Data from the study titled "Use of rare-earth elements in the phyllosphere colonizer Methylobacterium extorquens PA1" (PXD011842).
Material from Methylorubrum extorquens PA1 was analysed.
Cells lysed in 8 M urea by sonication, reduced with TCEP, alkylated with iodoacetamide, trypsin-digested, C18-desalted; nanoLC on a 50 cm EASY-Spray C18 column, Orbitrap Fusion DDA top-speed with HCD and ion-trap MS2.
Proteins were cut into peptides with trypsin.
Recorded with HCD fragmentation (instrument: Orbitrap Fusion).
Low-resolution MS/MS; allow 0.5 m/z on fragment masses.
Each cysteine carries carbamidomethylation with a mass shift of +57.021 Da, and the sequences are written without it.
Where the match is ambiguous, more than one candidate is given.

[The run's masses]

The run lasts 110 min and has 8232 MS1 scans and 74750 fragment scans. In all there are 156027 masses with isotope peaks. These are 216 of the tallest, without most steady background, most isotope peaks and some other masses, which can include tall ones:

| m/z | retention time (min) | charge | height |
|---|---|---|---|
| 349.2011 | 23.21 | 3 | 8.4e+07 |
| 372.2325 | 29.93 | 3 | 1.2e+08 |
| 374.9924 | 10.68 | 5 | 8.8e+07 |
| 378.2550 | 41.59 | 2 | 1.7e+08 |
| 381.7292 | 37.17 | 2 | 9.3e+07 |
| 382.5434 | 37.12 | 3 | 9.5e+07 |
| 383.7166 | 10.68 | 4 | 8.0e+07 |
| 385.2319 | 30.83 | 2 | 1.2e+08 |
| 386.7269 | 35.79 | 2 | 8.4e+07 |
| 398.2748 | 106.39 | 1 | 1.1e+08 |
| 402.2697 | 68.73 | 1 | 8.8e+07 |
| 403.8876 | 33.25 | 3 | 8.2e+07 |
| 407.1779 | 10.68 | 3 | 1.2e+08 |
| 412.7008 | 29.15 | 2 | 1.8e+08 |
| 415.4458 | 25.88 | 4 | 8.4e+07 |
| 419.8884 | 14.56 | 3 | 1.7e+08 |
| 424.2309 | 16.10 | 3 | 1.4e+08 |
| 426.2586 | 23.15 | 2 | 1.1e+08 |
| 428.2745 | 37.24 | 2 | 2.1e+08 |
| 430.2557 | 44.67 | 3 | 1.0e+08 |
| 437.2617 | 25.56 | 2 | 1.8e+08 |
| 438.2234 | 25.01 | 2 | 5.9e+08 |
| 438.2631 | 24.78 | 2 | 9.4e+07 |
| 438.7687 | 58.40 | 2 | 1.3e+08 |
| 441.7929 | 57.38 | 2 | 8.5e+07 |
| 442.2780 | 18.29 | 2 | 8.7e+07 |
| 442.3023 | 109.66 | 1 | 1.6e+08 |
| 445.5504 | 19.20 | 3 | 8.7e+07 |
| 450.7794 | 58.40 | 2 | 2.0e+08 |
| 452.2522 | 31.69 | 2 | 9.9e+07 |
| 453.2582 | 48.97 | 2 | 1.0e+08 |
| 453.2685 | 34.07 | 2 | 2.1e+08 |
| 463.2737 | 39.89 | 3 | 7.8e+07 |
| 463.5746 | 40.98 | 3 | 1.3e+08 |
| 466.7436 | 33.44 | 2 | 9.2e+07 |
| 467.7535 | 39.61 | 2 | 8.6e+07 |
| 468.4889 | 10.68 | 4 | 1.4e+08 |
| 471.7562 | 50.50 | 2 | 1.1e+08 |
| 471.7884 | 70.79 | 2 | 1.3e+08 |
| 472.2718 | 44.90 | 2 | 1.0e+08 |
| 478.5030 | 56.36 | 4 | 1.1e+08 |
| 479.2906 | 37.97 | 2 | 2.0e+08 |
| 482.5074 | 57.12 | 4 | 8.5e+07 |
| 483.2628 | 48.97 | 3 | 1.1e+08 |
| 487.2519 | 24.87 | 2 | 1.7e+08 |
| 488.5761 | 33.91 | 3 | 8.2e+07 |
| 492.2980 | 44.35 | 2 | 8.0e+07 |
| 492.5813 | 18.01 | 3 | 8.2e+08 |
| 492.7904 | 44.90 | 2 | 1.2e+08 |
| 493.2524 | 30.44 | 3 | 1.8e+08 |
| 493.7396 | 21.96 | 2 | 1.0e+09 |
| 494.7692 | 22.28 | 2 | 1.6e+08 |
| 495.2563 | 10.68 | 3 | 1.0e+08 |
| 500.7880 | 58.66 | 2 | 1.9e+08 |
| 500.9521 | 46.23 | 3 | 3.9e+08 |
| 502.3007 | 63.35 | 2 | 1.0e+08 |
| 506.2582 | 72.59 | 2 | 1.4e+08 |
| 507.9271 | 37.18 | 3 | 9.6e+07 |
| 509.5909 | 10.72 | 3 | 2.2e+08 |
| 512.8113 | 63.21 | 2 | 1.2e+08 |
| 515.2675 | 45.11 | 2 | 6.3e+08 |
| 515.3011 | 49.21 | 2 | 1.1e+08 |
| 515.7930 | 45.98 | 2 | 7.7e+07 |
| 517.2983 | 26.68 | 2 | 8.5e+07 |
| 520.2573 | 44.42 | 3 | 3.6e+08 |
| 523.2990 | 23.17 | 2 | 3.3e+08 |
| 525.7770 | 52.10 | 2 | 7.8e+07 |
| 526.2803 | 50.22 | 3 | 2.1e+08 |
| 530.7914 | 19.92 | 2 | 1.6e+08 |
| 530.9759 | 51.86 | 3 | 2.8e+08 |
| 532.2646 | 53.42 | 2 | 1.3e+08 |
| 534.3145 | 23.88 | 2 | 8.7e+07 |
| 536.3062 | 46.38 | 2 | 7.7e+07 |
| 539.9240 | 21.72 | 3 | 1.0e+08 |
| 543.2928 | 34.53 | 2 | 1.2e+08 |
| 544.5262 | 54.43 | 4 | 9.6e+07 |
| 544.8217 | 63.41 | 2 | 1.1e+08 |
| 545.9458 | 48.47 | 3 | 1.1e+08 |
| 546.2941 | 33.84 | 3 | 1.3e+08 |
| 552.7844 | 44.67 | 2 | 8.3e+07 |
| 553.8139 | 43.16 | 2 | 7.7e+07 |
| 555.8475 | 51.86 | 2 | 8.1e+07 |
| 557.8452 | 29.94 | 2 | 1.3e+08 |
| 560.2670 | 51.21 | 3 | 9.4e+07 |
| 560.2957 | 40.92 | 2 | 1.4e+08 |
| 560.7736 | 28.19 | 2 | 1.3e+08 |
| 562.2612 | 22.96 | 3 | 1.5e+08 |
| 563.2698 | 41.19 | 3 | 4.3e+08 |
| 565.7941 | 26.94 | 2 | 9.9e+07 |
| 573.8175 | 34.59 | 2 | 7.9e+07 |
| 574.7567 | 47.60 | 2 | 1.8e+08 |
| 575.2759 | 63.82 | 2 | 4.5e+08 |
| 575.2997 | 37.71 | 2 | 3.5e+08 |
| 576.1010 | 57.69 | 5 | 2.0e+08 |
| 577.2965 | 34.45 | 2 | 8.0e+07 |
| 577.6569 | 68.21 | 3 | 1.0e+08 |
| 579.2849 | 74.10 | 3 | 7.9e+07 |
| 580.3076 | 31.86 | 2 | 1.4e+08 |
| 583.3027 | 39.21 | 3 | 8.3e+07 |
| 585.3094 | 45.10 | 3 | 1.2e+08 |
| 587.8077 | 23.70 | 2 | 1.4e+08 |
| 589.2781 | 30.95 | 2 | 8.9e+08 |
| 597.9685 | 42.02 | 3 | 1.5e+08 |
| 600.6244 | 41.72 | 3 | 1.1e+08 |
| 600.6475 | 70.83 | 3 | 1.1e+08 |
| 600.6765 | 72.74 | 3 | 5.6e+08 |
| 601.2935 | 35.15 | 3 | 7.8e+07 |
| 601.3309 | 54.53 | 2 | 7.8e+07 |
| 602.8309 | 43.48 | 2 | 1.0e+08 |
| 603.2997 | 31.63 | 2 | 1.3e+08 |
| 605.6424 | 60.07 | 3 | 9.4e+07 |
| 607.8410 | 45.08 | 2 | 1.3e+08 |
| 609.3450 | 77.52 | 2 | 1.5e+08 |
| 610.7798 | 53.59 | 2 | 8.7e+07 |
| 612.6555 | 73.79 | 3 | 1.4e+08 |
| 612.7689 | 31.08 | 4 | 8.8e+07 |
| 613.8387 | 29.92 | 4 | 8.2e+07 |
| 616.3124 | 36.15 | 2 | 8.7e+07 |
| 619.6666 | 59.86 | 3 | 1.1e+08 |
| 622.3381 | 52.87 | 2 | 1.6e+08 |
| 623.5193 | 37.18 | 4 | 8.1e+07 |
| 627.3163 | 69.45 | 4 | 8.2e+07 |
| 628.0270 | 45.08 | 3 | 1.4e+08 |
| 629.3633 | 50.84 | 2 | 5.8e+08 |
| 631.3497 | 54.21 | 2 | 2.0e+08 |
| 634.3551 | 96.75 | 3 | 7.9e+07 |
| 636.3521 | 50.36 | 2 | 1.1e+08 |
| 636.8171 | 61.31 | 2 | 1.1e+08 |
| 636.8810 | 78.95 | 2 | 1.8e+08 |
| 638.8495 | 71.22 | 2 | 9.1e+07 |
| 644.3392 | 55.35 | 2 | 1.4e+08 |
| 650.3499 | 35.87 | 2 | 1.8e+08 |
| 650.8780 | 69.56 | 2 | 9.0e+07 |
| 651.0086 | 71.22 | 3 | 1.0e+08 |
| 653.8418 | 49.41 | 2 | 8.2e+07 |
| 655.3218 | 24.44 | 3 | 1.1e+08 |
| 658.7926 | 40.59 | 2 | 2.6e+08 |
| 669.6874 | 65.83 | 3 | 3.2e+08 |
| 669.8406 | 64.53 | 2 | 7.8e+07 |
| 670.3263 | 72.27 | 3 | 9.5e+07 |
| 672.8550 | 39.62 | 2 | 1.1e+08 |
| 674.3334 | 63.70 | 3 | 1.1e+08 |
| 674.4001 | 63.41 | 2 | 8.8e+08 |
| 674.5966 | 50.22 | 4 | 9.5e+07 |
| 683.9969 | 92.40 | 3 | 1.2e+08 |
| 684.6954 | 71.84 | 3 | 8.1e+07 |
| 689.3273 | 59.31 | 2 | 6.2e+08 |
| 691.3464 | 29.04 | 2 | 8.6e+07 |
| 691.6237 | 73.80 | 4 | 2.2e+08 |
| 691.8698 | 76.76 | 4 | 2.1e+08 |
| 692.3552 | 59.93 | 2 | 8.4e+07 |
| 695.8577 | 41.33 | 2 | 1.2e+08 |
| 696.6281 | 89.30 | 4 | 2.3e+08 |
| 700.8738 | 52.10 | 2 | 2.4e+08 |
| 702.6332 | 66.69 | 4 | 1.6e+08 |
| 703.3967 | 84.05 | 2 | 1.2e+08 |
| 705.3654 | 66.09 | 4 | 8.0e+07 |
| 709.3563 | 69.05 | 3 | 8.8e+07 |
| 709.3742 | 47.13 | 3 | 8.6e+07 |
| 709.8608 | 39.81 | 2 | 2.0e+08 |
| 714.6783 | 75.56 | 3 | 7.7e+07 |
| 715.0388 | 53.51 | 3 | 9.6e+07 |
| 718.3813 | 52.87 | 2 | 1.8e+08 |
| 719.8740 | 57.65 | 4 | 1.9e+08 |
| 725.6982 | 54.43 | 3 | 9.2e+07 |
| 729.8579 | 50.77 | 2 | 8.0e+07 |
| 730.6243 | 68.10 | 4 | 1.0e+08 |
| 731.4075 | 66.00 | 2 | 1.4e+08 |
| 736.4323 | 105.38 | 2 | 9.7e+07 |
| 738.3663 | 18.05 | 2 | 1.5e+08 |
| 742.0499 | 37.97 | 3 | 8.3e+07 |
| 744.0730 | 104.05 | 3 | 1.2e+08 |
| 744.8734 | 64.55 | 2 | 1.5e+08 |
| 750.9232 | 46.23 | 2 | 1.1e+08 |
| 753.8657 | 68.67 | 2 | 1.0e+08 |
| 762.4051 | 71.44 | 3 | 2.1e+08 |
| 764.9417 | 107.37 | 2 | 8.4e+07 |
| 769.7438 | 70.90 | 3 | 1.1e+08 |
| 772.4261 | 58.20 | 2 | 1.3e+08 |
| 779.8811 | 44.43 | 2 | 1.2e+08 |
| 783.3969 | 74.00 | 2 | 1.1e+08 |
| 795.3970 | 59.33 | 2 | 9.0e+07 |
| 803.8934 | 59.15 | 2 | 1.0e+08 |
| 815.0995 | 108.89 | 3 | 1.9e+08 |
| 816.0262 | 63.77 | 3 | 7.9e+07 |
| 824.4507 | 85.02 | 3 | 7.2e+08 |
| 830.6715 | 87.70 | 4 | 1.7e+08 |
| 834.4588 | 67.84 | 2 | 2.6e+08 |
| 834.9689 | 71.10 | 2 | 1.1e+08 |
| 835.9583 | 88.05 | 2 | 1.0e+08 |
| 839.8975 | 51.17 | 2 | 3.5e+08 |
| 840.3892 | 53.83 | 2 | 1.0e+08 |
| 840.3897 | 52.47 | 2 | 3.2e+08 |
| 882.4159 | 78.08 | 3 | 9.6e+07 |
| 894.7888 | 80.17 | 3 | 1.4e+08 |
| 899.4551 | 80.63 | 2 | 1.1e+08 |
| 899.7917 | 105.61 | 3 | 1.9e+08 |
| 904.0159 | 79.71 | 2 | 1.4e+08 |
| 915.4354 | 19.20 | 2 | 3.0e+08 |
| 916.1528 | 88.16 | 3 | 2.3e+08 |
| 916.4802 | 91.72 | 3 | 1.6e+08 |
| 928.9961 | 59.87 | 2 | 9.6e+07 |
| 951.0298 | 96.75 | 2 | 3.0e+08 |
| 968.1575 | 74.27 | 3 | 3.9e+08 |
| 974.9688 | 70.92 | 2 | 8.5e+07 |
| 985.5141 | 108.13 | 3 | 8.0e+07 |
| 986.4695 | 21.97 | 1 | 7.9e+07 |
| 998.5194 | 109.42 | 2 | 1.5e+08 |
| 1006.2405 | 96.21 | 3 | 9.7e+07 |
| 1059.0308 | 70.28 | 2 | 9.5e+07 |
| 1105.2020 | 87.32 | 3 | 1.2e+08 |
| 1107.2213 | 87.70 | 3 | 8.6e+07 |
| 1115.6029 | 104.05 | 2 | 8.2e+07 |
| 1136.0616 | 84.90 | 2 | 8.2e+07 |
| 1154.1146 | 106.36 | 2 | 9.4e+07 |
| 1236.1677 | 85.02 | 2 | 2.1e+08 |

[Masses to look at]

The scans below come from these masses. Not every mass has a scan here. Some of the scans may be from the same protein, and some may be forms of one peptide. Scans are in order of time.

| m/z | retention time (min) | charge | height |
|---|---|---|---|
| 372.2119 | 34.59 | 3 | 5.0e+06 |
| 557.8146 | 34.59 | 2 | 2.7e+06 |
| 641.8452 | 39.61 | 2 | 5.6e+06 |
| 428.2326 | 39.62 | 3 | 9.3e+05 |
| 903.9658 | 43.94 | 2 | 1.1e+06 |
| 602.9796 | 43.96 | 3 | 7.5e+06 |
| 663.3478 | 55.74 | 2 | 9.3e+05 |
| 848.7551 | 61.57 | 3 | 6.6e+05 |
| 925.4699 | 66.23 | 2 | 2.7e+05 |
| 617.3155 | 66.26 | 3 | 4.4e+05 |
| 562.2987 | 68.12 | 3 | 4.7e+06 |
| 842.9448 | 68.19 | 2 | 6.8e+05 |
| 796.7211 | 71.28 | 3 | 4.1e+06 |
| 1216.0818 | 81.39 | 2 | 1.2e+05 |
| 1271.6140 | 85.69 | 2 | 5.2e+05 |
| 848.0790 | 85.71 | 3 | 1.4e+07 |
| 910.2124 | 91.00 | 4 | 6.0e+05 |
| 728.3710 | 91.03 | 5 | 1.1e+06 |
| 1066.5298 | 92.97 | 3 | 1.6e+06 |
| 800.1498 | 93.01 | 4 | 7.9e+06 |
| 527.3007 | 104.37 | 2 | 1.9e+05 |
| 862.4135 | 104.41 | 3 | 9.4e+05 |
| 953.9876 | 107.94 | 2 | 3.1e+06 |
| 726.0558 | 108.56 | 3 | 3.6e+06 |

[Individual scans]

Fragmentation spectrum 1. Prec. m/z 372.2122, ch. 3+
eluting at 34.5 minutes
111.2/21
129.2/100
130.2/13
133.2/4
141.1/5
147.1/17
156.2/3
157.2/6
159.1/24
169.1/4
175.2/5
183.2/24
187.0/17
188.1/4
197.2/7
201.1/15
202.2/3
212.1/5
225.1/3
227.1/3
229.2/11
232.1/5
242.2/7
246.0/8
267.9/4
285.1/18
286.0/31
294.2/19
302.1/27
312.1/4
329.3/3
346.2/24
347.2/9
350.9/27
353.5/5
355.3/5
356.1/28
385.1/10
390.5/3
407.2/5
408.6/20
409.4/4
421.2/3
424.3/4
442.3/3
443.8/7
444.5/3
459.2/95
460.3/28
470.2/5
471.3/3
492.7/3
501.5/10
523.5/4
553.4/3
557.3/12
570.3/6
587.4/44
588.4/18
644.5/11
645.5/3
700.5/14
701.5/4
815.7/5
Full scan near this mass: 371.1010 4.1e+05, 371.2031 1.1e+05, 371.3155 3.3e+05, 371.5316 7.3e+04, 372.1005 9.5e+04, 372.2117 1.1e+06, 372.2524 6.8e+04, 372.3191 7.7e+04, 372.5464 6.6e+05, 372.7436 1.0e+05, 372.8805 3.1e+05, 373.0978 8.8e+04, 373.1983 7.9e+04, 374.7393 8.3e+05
What it could be:
  LDADLKLNGR: 0.99
From: Small ribosomal subunit protein uS2 (rpsB, A9W4G3, Methylorubrum extorquens)
Fragment matches: 459.2 [y4], 587.4 [y5], 460.3 [y4 13C], 350.9 [y6++], 346.2 [y3], 408.6 [y7++], 294.2 [y5++], 588.4 [y5 13C], 201.1 [a2], 700.5 [y6], 229.2 [b2], 385.1 [b7++], 501.5 [y9++], 443.8 [y8++], 570.3 [y5-NH3], 232.1 [y2], 175.2 [y1], 701.5 [y6 13C]

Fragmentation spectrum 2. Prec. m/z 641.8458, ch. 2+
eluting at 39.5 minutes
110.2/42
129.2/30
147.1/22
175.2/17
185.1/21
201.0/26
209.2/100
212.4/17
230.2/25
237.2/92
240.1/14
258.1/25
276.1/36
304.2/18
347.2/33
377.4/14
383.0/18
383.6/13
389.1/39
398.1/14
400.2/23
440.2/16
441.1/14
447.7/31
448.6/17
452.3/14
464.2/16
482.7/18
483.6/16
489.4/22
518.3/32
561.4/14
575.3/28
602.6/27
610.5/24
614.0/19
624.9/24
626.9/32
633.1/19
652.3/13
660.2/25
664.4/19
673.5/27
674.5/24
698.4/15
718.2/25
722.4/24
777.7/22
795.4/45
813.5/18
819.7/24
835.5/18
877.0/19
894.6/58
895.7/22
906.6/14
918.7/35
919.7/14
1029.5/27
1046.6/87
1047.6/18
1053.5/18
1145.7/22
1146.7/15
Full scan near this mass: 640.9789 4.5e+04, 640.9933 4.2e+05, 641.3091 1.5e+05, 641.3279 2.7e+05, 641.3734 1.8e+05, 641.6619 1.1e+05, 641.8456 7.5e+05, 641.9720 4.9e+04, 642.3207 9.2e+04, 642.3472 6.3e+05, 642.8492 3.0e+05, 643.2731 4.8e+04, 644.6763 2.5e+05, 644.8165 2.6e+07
What it could be:
  HVQVAEMVIEK: 0.99
From: Transcription termination factor Rho (rho, A0A2N9AUW6, Methylorubrum extorquens)
Fragment matches: 209.2 [a2], 237.2 [b2], 1046.6 [y9], 894.6 [b8], 795.4 [b7], 389.1 [y3], 276.1 [y2], 918.7 [y8], 347.2 [b3-H2O], 447.7 [b8++], 129.2 [y1-H2O], 258.1 [y2-H2O], 819.7 [y7], 895.7 [b8 13C], 147.1 [y1], 1145.7 [y10], 664.4 [b6], 633.1 [parent-H2O++], 1047.6 [y9 13C], 464.2 [b4], 1146.7 [y10 13C], 919.7 [y8 13C]

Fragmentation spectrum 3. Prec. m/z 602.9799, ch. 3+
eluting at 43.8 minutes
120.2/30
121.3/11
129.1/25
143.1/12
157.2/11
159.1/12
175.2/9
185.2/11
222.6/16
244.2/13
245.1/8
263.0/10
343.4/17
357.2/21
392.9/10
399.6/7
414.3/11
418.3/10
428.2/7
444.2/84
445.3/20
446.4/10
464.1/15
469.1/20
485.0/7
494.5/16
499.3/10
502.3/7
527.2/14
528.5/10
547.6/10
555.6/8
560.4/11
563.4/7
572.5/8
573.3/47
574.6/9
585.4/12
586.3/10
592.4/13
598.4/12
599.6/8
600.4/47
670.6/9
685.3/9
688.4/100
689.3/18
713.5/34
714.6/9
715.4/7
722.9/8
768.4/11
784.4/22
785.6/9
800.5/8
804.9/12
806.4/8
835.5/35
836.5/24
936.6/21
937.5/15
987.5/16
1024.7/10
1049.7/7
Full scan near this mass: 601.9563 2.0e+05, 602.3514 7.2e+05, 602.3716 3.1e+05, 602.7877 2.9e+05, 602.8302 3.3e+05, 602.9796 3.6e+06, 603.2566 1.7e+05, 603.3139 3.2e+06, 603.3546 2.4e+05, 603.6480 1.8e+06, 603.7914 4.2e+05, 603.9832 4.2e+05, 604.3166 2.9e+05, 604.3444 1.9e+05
What it could be:
  SVKGEVIASTFDEPATR: 0.99
From: Transcription termination factor Rho (rho, A0A2N9AUW6, Methylorubrum extorquens)
Fragment matches: 688.4 [y6], 444.2 [y4], 573.3 [y5], 600.4 [b6], 835.5 [y7], 713.5 [b7], 120.2 [Imm-F], 836.5 [y7 13C], 784.4 [b8], 936.6 [y8], 357.2 [b7++], 469.1 [y8++], 445.3 [y4 13C], 689.3 [y6 13C], 937.5 [y8 13C], 159.1 [a2], 560.4 [b11++], 157.2 [y1-H2O], 418.3 [y7++], 392.9 [b8++], 714.6 [b7 13C], 175.2 [y1], 572.5 [a6]

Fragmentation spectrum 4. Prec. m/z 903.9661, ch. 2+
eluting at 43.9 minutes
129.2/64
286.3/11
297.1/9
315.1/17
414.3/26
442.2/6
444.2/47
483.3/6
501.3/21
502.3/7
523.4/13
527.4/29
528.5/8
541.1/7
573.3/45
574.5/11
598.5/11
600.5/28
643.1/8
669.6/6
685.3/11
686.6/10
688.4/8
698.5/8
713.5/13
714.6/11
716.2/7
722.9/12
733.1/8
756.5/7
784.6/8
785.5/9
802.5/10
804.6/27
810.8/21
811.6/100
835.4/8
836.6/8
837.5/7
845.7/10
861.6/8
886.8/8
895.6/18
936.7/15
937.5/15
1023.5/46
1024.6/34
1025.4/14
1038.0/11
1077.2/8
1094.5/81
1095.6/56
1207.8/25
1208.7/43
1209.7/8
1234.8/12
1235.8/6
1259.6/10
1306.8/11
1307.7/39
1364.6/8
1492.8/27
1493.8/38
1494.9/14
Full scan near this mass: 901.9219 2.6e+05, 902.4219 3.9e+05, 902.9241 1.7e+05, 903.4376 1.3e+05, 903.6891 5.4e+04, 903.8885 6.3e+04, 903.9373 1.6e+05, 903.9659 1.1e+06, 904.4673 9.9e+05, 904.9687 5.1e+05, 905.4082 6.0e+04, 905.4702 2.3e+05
Same neutral mass as scan 3, at another charge and at about the same time. The peaks in common include that scan's b6, b7, b8, y4, y5, y6, y7 and y8.
What it could be:
  SVKGEVIASTFDEPATR: 0.99
From: Transcription termination factor Rho (rho, A0A2N9AUW6, Methylorubrum extorquens)
Fragment matches: 1094.5 [y10], 1095.6 [y10 13C], 444.2 [y4], 1023.5 [y9], 573.3 [y5], 1024.6 [y9 13C], 600.5 [b6], 1492.8 [y14], 1207.8 [y11], 501.3 [b5], 315.1 [b3], 936.7 [y8], 713.5 [b7], 1234.8 [b12], 574.5 [y5 13C], 1306.8 [y12], 685.3 [a7], 297.1 [b3-H2O], 784.6 [b8], 835.4 [y7], 688.4 [y6], 756.5 [a8], 502.3 [b5 13C], 1235.8 [b12 13C], 483.3 [b5-H2O]

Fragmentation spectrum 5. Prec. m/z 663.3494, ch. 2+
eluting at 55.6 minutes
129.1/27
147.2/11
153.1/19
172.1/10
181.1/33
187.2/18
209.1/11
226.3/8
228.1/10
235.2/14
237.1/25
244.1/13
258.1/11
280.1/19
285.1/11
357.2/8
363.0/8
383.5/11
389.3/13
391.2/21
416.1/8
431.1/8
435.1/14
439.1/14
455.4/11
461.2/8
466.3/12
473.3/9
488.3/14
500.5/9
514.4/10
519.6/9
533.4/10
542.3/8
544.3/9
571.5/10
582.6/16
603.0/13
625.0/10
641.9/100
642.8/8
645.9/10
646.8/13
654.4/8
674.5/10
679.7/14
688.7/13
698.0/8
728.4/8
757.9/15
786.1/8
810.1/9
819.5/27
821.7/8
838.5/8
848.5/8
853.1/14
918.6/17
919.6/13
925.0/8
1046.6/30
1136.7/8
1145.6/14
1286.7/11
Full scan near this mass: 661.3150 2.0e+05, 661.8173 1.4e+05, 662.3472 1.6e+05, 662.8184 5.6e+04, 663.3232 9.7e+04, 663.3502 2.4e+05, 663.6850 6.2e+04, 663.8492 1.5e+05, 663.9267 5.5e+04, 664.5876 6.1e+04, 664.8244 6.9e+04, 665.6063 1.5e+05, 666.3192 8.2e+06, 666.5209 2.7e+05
Compared with scan 2, the neutral mass is about 43.01 Da heavier. Shared peaks include scan 2's y1, y3, y7, y8, y9 and y10. Shifted by that mass: scan 2's b2 to 280.1, b7 to 838.5.
What it could be:
  (+43.01)-HVQVAEMVIEK: 0.90
From: Transcription termination factor Rho (rho, A0A2N9AUW6, Methylorubrum extorquens)
Fragment matches: 181.1 [b1], 1046.6 [y9], 819.5 [y7], 129.1 [y1-H2O], 391.2 [b3-NH3], 153.1 [a1], 280.1 [b2], 918.6 [y8], 488.3 [y4], 1145.6 [y10], 389.3 [y3], 147.2 [y1], 838.5 [b7], 654.4 [parent-H2O++]

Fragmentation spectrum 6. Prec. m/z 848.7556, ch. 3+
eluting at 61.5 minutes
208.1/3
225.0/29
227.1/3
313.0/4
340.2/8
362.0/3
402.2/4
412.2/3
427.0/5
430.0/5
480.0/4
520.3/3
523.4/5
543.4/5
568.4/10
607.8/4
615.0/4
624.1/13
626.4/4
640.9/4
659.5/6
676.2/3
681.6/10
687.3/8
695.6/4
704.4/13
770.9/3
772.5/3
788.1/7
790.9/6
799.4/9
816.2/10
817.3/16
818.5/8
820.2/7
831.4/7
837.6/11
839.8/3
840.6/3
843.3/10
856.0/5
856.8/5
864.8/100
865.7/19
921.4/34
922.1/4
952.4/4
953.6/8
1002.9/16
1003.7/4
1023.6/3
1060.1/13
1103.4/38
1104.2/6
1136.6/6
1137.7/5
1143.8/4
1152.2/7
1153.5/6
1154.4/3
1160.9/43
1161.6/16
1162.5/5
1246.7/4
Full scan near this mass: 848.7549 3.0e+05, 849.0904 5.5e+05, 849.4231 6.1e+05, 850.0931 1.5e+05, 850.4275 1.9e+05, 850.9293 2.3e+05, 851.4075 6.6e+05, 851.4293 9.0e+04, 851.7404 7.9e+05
What it could be:
  SHDSNYLPGPDDIYISPTQIRR: 0.99
From: Transcription termination factor Rho (rho, A0A2N9AUW6, Methylorubrum extorquens)
Fragment matches: 864.8 [y15++], 1160.9 [y20++], 1103.4 [y19++], 921.4 [y16++], 225.0 [b2], 1002.9 [y17++], 817.3 [b7], 624.1 [y10++], 704.4 [b6], 816.2 [y14++], 681.6 [y11++], 799.4 [b7-H2O], 687.3 [b6-NH3], 818.5 [b7 13C], 953.6 [y8-NH3 or b9-H2O], 340.2 [b3], 1246.7 [y10]

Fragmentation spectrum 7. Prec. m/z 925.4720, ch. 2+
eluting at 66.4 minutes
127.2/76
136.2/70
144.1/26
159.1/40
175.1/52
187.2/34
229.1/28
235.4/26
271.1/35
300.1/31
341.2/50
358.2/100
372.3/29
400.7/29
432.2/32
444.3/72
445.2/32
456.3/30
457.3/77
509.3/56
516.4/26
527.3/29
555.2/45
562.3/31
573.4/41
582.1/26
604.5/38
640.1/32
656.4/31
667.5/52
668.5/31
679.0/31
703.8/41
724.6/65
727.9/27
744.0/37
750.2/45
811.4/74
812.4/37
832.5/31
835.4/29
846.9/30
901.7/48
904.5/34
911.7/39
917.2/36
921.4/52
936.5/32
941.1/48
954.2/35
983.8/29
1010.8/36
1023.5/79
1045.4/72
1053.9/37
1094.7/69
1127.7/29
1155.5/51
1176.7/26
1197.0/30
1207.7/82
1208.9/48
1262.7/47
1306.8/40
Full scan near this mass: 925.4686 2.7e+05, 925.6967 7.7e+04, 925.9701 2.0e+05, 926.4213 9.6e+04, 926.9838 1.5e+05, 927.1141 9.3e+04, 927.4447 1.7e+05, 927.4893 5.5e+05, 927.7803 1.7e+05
Relative to scan 3, the neutral mass is about 43.01 Da heavier. The peaks in common include scan 3's y1, y4, y5, y7 and y8. Shifted by that mass, divided by the ion's charge: that scan's b11++ to 582.1.
What it could be:
  SVK(+43.01)GEVIASTFDEPATR: 0.85
  (+43.01)-SVKGEVIASTFDEPATR: 0.05
The doubt is over which residue is modified.
From: Transcription termination factor Rho (rho, A0A2N9AUW6, Methylorubrum extorquens)
Fragment matches (top candidate): 358.2 [b3], 1207.7 [y11], 1023.5 [y9], 444.3 [y4], 1094.7 [y10], 175.1 [y1], 341.2 [b3-NH3], 573.4 [y5], 1306.8 [y12], 159.1 [a2], 604.5 [y11++], 187.2 [b2], 936.5 [y8], 832.5 [y15++], 527.3 [b5-NH3], 835.4 [y7], 582.1 [b11++], 516.4 [a5]

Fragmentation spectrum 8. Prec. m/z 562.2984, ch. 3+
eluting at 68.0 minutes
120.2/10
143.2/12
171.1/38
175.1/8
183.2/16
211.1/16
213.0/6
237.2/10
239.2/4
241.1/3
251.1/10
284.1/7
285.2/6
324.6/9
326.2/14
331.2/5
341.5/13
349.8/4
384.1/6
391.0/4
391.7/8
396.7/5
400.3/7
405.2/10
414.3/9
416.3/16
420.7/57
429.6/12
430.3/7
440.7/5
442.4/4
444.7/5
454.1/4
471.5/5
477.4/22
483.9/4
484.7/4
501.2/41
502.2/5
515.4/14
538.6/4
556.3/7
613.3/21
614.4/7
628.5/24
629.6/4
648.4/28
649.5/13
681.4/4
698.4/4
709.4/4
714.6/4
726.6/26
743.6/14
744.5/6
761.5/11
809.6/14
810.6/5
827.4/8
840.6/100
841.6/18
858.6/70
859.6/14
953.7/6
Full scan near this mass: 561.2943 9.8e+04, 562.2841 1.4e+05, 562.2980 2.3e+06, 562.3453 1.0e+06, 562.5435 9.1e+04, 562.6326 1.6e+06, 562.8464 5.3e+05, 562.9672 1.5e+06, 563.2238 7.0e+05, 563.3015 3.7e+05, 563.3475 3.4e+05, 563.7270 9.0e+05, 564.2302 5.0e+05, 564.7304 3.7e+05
What it could be:
  VHFDNLTPLFPTQR: 0.99
From: Transcription termination factor Rho (rho, A0A2N9AUW6, Methylorubrum extorquens)
Fragment matches: 858.6 [y7], 420.7 [y7-H2O++], 501.2 [y4], 648.4 [y5], 726.6 [b6], 613.3 [b5], 859.6 [y7 13C], 649.5 [y5 13C], 761.5 [y6], 405.2 [b7-H2O++], 120.2 [Imm-F], 237.2 [b2], 251.1 [y4++], 414.3 [b7++], 324.6 [y5++], 827.4 [b7], 175.1 [y1], 614.4 [b5 13C], 502.2 [y4 13C], 709.4 [b6-NH3]

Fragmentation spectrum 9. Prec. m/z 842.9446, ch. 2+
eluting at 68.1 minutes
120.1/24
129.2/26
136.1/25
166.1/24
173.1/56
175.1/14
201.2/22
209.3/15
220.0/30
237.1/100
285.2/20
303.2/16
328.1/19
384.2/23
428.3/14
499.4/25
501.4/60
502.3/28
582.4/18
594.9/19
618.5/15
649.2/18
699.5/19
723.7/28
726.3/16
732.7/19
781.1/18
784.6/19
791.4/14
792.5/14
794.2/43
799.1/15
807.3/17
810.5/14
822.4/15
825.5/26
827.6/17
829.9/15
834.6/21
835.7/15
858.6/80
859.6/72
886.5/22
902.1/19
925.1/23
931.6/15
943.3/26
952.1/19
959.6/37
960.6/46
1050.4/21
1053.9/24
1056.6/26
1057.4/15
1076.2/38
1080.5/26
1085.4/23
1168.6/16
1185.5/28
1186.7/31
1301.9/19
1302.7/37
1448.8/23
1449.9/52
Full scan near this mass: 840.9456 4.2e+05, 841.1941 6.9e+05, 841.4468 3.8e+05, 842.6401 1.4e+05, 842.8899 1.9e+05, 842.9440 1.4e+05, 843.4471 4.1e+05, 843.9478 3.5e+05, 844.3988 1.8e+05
Same neutral mass as scan 8, in a different charge state and at about the same time. Recurring here: scan 8's b2, b6, b7, y1, y4 and y7.
What it could be:
  VHFDNLTPLFPTQR: 0.99
From: Transcription termination factor Rho (rho, A0A2N9AUW6, Methylorubrum extorquens)
Fragment matches: 237.1 [b2], 858.6 [y7], 501.4 [y4], 959.6 [y8], 1186.7 [y10], 499.4 [b4], 120.1 [Imm-F], 1448.8 [y12], 384.2 [b3], 285.2 [y2-H2O], 784.6 [y13-H2O++], 1301.9 [y11], 827.6 [b7], 303.2 [y2], 726.3 [b6], 209.3 [a2], 175.1 [y1], 810.5 [b7-NH3]

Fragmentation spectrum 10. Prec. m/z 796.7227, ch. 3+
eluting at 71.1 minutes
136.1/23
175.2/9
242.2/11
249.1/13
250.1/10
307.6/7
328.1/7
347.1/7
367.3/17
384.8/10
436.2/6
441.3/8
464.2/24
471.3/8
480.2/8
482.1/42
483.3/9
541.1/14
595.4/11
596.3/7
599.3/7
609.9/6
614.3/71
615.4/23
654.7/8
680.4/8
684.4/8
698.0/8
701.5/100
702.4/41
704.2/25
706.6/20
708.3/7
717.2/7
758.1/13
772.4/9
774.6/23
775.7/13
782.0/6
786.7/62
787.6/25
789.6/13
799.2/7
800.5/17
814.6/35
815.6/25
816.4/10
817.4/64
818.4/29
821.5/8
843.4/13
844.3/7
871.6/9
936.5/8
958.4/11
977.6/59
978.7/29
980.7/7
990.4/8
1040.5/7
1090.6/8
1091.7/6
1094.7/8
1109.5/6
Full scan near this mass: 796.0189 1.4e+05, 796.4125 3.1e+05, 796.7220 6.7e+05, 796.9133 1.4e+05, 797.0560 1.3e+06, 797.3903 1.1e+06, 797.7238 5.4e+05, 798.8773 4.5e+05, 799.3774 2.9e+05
Compared with scan 6, the neutral mass is about 156.10 Da lighter. Shared peaks include that scan's b6 and b7. Shifted by that mass, divided by the ion's charge: that scan's y10 to 1090.6 (y9 here), y15++ to 786.7 (y14++ here), y16++ to 843.4 (y15++ here).
What it could be:
  SHDSNYLPGPDDIYISPTQIR: 0.99
From: Transcription termination factor Rho (rho, A0A2N9AUW6, Methylorubrum extorquens)
Fragment matches: 701.5 [y6], 614.3 [y5], 817.4 [b7], 786.7 [y14++], 977.6 [y8], 702.4 [y6 13C], 814.6 [y7], 818.4 [b7 13C], 978.7 [y8 13C], 704.2 [b6], 136.1 [Imm-Y], 615.4 [y5 13C], 706.6 [b13++], 541.1 [b5], 843.4 [y15++], 175.2 [y1], 684.4 [y6-NH3], 1090.6 [y9], 936.5 [b17++], 307.6 [y5++], 799.2 [b7-H2O], 1091.7 [y9 13C]

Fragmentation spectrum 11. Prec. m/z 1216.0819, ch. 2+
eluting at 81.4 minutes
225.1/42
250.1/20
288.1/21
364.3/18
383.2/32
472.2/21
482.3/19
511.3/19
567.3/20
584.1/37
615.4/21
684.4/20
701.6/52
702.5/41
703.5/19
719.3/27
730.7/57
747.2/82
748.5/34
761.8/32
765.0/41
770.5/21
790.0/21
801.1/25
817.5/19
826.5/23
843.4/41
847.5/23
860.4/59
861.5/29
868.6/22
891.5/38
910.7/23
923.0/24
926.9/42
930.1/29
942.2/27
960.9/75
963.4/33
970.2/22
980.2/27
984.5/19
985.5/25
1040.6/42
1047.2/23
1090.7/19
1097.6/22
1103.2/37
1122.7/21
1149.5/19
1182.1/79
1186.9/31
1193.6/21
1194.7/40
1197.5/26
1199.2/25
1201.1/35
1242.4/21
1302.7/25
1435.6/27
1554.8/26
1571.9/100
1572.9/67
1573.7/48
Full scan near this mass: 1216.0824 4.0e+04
What it could be:
  (+43.01)-SHDSNYLPGPDDIYISPTQIR: 0.35
  something unlisted: 0.65
From: Transcription termination factor Rho (rho, A0A2N9AUW6, Methylorubrum extorquens), if the peptide is right
Fragment matches: 1571.9 [y14], 747.2 [b6], 1572.9 [y14 13C], 860.4 [b7], 701.6 [y6], 843.4 [b7-NH3 or y15++], 584.1 [b5], 383.2 [b3], 861.5 [b7 13C], 719.3 [a6], 1554.8 [y14-NH3], 1302.7 [y11-H2O], 288.1 [y2], 684.4 [y6-NH3], 250.1 [b2-H2O], 567.3 [b5-NH3], 1090.7 [y9]

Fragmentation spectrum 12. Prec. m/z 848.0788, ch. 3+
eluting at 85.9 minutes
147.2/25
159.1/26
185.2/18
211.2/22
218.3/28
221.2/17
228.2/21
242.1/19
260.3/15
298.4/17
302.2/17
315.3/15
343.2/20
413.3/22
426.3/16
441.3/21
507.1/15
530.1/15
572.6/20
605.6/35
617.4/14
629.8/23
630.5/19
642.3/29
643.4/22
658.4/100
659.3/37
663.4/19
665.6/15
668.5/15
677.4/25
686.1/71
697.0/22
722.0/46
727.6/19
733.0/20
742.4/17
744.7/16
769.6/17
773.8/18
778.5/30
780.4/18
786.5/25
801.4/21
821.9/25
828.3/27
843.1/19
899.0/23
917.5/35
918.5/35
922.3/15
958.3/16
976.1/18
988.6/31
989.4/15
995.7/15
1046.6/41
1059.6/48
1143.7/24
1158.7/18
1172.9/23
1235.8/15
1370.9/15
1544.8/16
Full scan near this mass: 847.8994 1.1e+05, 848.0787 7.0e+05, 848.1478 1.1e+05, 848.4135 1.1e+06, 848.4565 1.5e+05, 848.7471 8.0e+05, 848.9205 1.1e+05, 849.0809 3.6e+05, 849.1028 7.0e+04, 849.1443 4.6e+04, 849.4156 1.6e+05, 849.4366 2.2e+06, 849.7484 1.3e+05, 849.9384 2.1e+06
What it could be:
  LNDAGVWHYWQIAAMQPEDVAK: 0.99
From: Small ribosomal subunit protein uS2 (rpsB, A9W4G3, Methylorubrum extorquens)
Fragment matches: 658.4 [y6], 686.1 [b11++], 1059.6 [y10], 659.3 [y6 13C], 917.5 [y8], 988.6 [y9], 218.3 [y2], 159.1 [Imm-W], 786.5 [y7], 147.2 [y1], 211.2 [b2-NH3], 228.2 [b2], 343.2 [b3], 742.4 [b12++], 315.3 [a3], 989.4 [y9 13C]

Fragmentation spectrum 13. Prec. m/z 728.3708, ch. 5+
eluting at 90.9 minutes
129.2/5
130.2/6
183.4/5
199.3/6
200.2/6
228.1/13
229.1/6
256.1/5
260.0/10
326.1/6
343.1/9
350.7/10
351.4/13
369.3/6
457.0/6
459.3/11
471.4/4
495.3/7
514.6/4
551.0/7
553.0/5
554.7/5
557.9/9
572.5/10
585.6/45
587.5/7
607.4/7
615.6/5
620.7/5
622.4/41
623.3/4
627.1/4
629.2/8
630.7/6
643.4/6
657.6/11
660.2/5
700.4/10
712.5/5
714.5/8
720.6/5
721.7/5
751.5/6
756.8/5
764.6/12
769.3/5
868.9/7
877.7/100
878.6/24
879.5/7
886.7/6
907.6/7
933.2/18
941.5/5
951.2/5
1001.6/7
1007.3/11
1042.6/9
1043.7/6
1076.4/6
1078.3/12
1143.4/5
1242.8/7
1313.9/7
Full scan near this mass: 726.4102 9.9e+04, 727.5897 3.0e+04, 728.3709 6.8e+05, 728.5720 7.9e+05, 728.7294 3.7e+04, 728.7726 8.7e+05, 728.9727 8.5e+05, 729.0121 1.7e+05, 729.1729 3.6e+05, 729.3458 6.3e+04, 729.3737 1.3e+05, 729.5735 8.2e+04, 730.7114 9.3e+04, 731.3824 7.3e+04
Against scan 12, the neutral mass is about 1095.60 Da heavier. The peaks in common include that scan's b2 and b3. Moved by the same mass: that scan's y1 to 1242.8 (y11 here).
What it could be:
  LNDAGVWHYWQIAAMQPEDVAKLDADLKLNGR: 0.99
From: Small ribosomal subunit protein uS2 (rpsB, A9W4G3, Methylorubrum extorquens)
Fragment matches: 877.7 [y16++], 585.6 [y16+++], 228.1 [b2], 764.6 [y14++], 1078.3 [y20++], 657.6 [y12++], 1007.3 [y18++], 459.3 [y4], 350.7 [y6++], 700.4 [y6], 1042.6 [y19++], 343.1 [b3], 557.9 [y10++], 1001.6 [y9], 587.5 [y5], 1242.8 [y11], 326.1 [b3-NH3], 941.5 [y17++]

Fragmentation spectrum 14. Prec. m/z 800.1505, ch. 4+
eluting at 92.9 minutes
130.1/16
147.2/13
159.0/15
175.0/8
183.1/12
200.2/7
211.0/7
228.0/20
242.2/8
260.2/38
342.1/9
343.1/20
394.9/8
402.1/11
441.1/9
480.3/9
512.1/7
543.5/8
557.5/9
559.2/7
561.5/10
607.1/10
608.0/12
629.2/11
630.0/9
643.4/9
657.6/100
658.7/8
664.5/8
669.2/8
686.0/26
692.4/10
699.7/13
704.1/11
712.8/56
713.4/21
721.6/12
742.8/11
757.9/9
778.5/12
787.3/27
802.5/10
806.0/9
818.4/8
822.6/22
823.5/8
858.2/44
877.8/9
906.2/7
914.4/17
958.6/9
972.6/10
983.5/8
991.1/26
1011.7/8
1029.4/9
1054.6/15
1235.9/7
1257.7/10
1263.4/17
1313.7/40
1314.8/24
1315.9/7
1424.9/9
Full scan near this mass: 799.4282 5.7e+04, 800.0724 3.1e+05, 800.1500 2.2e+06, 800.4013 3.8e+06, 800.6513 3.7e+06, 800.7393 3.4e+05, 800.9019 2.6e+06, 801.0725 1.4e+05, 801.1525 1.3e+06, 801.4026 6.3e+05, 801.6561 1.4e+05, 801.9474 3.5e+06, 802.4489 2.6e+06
Compared with scan 13, the neutral mass is about 440.24 Da lighter. Recurring here: scan 13's b2 and b3. Shifted by that mass, divided by the ion's charge: scan 13's y5 to 147.2 (y1 here), y6 to 260.2 (y2 here), y11 to 802.5 (y7 here), y16++ to 657.6 (y12++ here), y17++ to 721.6 (y13++ here).
What it could be:
  LNDAGVWHYWQIAAMQPEDVAKLDADLK: 0.99
From: Small ribosomal subunit protein uS2 (rpsB, A9W4G3, Methylorubrum extorquens)
Fragment matches: 657.6 [y12++], 858.2 [y16++], 1313.7 [y12], 260.2 [y2], 787.3 [y14++], 686.0 [b11++], 822.6 [y15++], 343.1 [b3], 228.0 [b2], 914.4 [y17++], 159.0 [Imm-W], 147.2 [y1], 721.6 [y13++], 802.5 [y7], 972.6 [y9], 242.2 [y2-H2O], 211.0 [b2-NH3], 200.2 [a2]

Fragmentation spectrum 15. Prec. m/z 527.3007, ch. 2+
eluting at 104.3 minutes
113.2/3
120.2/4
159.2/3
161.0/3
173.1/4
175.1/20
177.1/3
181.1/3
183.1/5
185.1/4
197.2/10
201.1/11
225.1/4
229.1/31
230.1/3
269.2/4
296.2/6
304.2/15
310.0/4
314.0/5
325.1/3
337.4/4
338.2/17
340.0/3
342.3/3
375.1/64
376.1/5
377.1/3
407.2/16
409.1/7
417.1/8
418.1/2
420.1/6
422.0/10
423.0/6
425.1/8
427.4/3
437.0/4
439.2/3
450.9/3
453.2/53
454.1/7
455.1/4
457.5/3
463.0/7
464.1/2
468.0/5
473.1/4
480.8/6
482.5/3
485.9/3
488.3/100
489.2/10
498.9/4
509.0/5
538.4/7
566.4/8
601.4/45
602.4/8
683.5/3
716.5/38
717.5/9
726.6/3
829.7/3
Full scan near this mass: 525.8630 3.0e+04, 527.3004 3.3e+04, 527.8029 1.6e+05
What it could be: unassigned

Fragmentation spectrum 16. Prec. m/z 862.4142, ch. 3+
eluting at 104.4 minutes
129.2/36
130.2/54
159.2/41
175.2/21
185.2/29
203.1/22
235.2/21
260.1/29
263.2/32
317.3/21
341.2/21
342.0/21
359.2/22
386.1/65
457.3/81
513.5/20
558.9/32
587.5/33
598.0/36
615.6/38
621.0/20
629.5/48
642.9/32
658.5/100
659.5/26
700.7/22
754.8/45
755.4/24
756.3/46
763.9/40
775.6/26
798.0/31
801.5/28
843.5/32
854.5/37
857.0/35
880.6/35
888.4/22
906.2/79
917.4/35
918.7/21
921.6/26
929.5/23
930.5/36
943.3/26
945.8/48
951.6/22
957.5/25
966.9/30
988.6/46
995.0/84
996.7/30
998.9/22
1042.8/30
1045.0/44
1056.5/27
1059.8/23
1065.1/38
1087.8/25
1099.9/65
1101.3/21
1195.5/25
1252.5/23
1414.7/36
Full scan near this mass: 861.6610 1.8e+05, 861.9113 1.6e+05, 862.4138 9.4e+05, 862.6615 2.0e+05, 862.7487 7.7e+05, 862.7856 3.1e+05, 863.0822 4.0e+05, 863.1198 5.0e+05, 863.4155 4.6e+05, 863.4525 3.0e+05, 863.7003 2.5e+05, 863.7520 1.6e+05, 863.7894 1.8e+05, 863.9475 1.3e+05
What it could be:
  (+43.01)-LNDAGVWHYWQIAAMQPEDVAK: 0.40
  something unlisted: 0.60
From: Small ribosomal subunit protein uS2 (rpsB, A9W4G3, Methylorubrum extorquens), if the peptide is right
Fragment matches: 658.5 [y6], 457.3 [b4], 386.1 [b3], 988.6 [y9], 159.2 [Imm-W], 763.9 [b12++], 1065.1 [y18++], 129.2 [a1 or y1-H2O], 917.4 [y8], 659.5 [y6 13C], 1059.8 [y10], 317.3 [y3]

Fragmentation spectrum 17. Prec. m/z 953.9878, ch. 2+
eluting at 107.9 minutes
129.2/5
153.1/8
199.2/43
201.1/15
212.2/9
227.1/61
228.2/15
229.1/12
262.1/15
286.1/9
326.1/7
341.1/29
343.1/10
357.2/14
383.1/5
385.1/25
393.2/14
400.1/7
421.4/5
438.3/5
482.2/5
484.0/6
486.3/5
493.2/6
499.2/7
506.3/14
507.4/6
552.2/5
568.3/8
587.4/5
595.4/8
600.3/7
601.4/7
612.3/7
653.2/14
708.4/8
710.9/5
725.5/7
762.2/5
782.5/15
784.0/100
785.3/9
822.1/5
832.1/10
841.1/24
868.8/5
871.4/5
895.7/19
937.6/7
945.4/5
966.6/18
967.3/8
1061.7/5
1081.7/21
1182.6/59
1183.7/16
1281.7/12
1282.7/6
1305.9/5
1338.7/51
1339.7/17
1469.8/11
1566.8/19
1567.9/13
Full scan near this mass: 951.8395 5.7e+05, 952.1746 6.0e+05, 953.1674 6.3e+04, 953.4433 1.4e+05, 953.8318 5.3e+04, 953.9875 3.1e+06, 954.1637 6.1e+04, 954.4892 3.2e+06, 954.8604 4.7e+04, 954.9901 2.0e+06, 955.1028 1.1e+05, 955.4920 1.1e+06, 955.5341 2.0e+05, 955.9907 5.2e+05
What it could be:
  ILNPMGVTDAIEFLMDK: 0.99
From: Transcription termination factor Rho (rho, A0A2N9AUW6, Methylorubrum extorquens)
Fragment matches: 784.0 [y14++], 227.1 [b2], 1182.6 [y10], 1338.7 [y12], 199.2 [a2], 341.1 [b3], 841.1 [y15++], 1081.7 [y9], 895.7 [y7], 1566.8 [y14], 966.6 [y8], 1339.7 [y12 13C], 1183.7 [y10 13C], 782.5 [y6], 262.1 [y2], 506.3 [y4], 653.2 [y5], 393.2 [y3], 1567.9 [y14 13C], 1281.7 [y11], 1469.8 [y13], 832.1 [y15-H2O++], 708.4 [b7-NH3], 725.5 [b7], 1282.7 [y11 13C], 484.0 [y8++], 507.4 [y4 13C], 438.3 [b4], 129.2 [y1-H2O], 421.4 [b4-NH3], 552.2 [b5-NH3]

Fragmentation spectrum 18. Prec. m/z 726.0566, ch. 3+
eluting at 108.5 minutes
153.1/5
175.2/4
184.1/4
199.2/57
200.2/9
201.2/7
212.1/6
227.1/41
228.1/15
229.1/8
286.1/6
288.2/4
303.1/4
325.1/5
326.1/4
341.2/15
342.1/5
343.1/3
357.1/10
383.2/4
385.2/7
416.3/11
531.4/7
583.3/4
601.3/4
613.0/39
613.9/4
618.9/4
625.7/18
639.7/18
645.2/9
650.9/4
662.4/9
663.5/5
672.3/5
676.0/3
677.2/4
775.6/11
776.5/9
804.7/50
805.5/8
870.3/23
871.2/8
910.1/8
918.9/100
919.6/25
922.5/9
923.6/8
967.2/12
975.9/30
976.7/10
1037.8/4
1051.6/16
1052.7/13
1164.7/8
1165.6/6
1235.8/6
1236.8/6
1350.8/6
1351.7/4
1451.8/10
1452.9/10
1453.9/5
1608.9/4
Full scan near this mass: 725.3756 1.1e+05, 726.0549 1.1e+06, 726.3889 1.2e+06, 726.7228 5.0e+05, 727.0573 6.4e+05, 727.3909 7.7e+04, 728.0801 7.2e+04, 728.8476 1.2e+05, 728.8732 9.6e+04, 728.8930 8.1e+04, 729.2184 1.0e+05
Against scan 17, this peptide measures about 269.19 Da heavier. The peaks in common include scan 17's b2 and b3. Moved by the same mass: that scan's y2 to 531.4 (y4 here), y3 to 662.4 (y5 here), y4 to 775.6 (y6 here), y5 to 922.5 (y7 here), y6 to 1051.6 (y8 here).
What it could be:
  ILNPMGVTDAIEFLMDKLR: 0.99
From: Transcription termination factor Rho (rho, A0A2N9AUW6, Methylorubrum extorquens)
Fragment matches: 918.9 [y16++], 199.2 [a2], 804.7 [y14++], 227.1 [b2], 613.0 [y16+++], 975.9 [y17++], 870.3 [y15++], 1051.6 [y8], 341.2 [b3], 1052.7 [y8 13C], 416.3 [y3], 775.6 [y6], 1452.9 [y12 13C], 1451.8 [y12], 662.4 [y5], 922.5 [y7], 1164.7 [y9], 531.4 [y4], 1165.6 [y9 13C], 1236.8 [b12-H2O], 1350.8 [y11], 1235.8 [y10], 663.5 [y5 13C], 288.2 [y2], 175.2 [y1], 1351.7 [y11 13C], 583.3 [y9++], 676.0 [y11++]

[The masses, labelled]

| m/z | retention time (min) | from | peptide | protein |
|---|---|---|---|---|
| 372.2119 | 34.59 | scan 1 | LDADLKLNGR | rpsB |
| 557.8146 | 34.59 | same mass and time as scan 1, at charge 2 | LDADLKLNGR | rpsB |
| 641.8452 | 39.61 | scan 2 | HVQVAEMVIEK | rho |
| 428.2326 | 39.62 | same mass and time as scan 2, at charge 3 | HVQVAEMVIEK | rho |
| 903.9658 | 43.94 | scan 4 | SVKGEVIASTFDEPATR | rho |
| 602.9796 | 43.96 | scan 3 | SVKGEVIASTFDEPATR | rho |
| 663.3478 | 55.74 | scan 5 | (+43.01)-HVQVAEMVIEK | rho |
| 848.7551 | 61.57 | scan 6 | SHDSNYLPGPDDIYISPTQIRR | rho |
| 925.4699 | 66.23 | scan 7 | SVK(+43.01)GEVIASTFDEPATR (site uncertain) | rho |
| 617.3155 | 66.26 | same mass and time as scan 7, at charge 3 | SVK(+43.01)GEVIASTFDEPATR (site uncertain) | rho |
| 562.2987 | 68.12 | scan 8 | VHFDNLTPLFPTQR | rho |
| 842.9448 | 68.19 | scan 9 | VHFDNLTPLFPTQR | rho |
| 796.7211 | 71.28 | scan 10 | SHDSNYLPGPDDIYISPTQIR | rho |
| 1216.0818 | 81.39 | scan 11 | (+43.01)-SHDSNYLPGPDDIYISPTQIR (only a guess) | rho, if the peptide is right |
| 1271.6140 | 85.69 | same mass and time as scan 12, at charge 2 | LNDAGVWHYWQIAAMQPEDVAK | rpsB |
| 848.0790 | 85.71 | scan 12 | LNDAGVWHYWQIAAMQPEDVAK | rpsB |
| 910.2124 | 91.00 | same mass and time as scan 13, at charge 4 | LNDAGVWHYWQIAAMQPEDVAKLDADLKLNGR | rpsB |
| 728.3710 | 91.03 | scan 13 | LNDAGVWHYWQIAAMQPEDVAKLDADLKLNGR | rpsB |
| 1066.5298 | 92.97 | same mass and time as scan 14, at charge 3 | LNDAGVWHYWQIAAMQPEDVAKLDADLK | rpsB |
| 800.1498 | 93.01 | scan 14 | LNDAGVWHYWQIAAMQPEDVAKLDADLK | rpsB |
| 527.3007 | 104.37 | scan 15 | unknown | - |
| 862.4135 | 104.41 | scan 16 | (+43.01)-LNDAGVWHYWQIAAMQPEDVAK (only a guess) | rpsB, if the peptide is right |
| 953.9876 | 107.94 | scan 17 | ILNPMGVTDAIEFLMDK | rho |
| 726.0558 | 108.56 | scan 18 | ILNPMGVTDAIEFLMDKLR | rho |

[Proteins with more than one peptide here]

- Scans 1, 12, 13 and 14: 4 peptides of Small ribosomal subunit protein uS2 (rpsB, A9W4G3, Methylorubrum extorquens). These scans cover residues 305-336 of its 355 residues. Scan 16 may belong here too.
- Scans 2, 3, 4, 5, 6, 7, 8, 9, 10, 17 and 18: 7 peptides of Transcription termination factor Rho (rho, A0A2N9AUW6, Methylorubrum extorquens). These scans cover residues 136-157, 200-213, 291-318 and 455-473 of its 487 residues. Scan 11 may belong here too.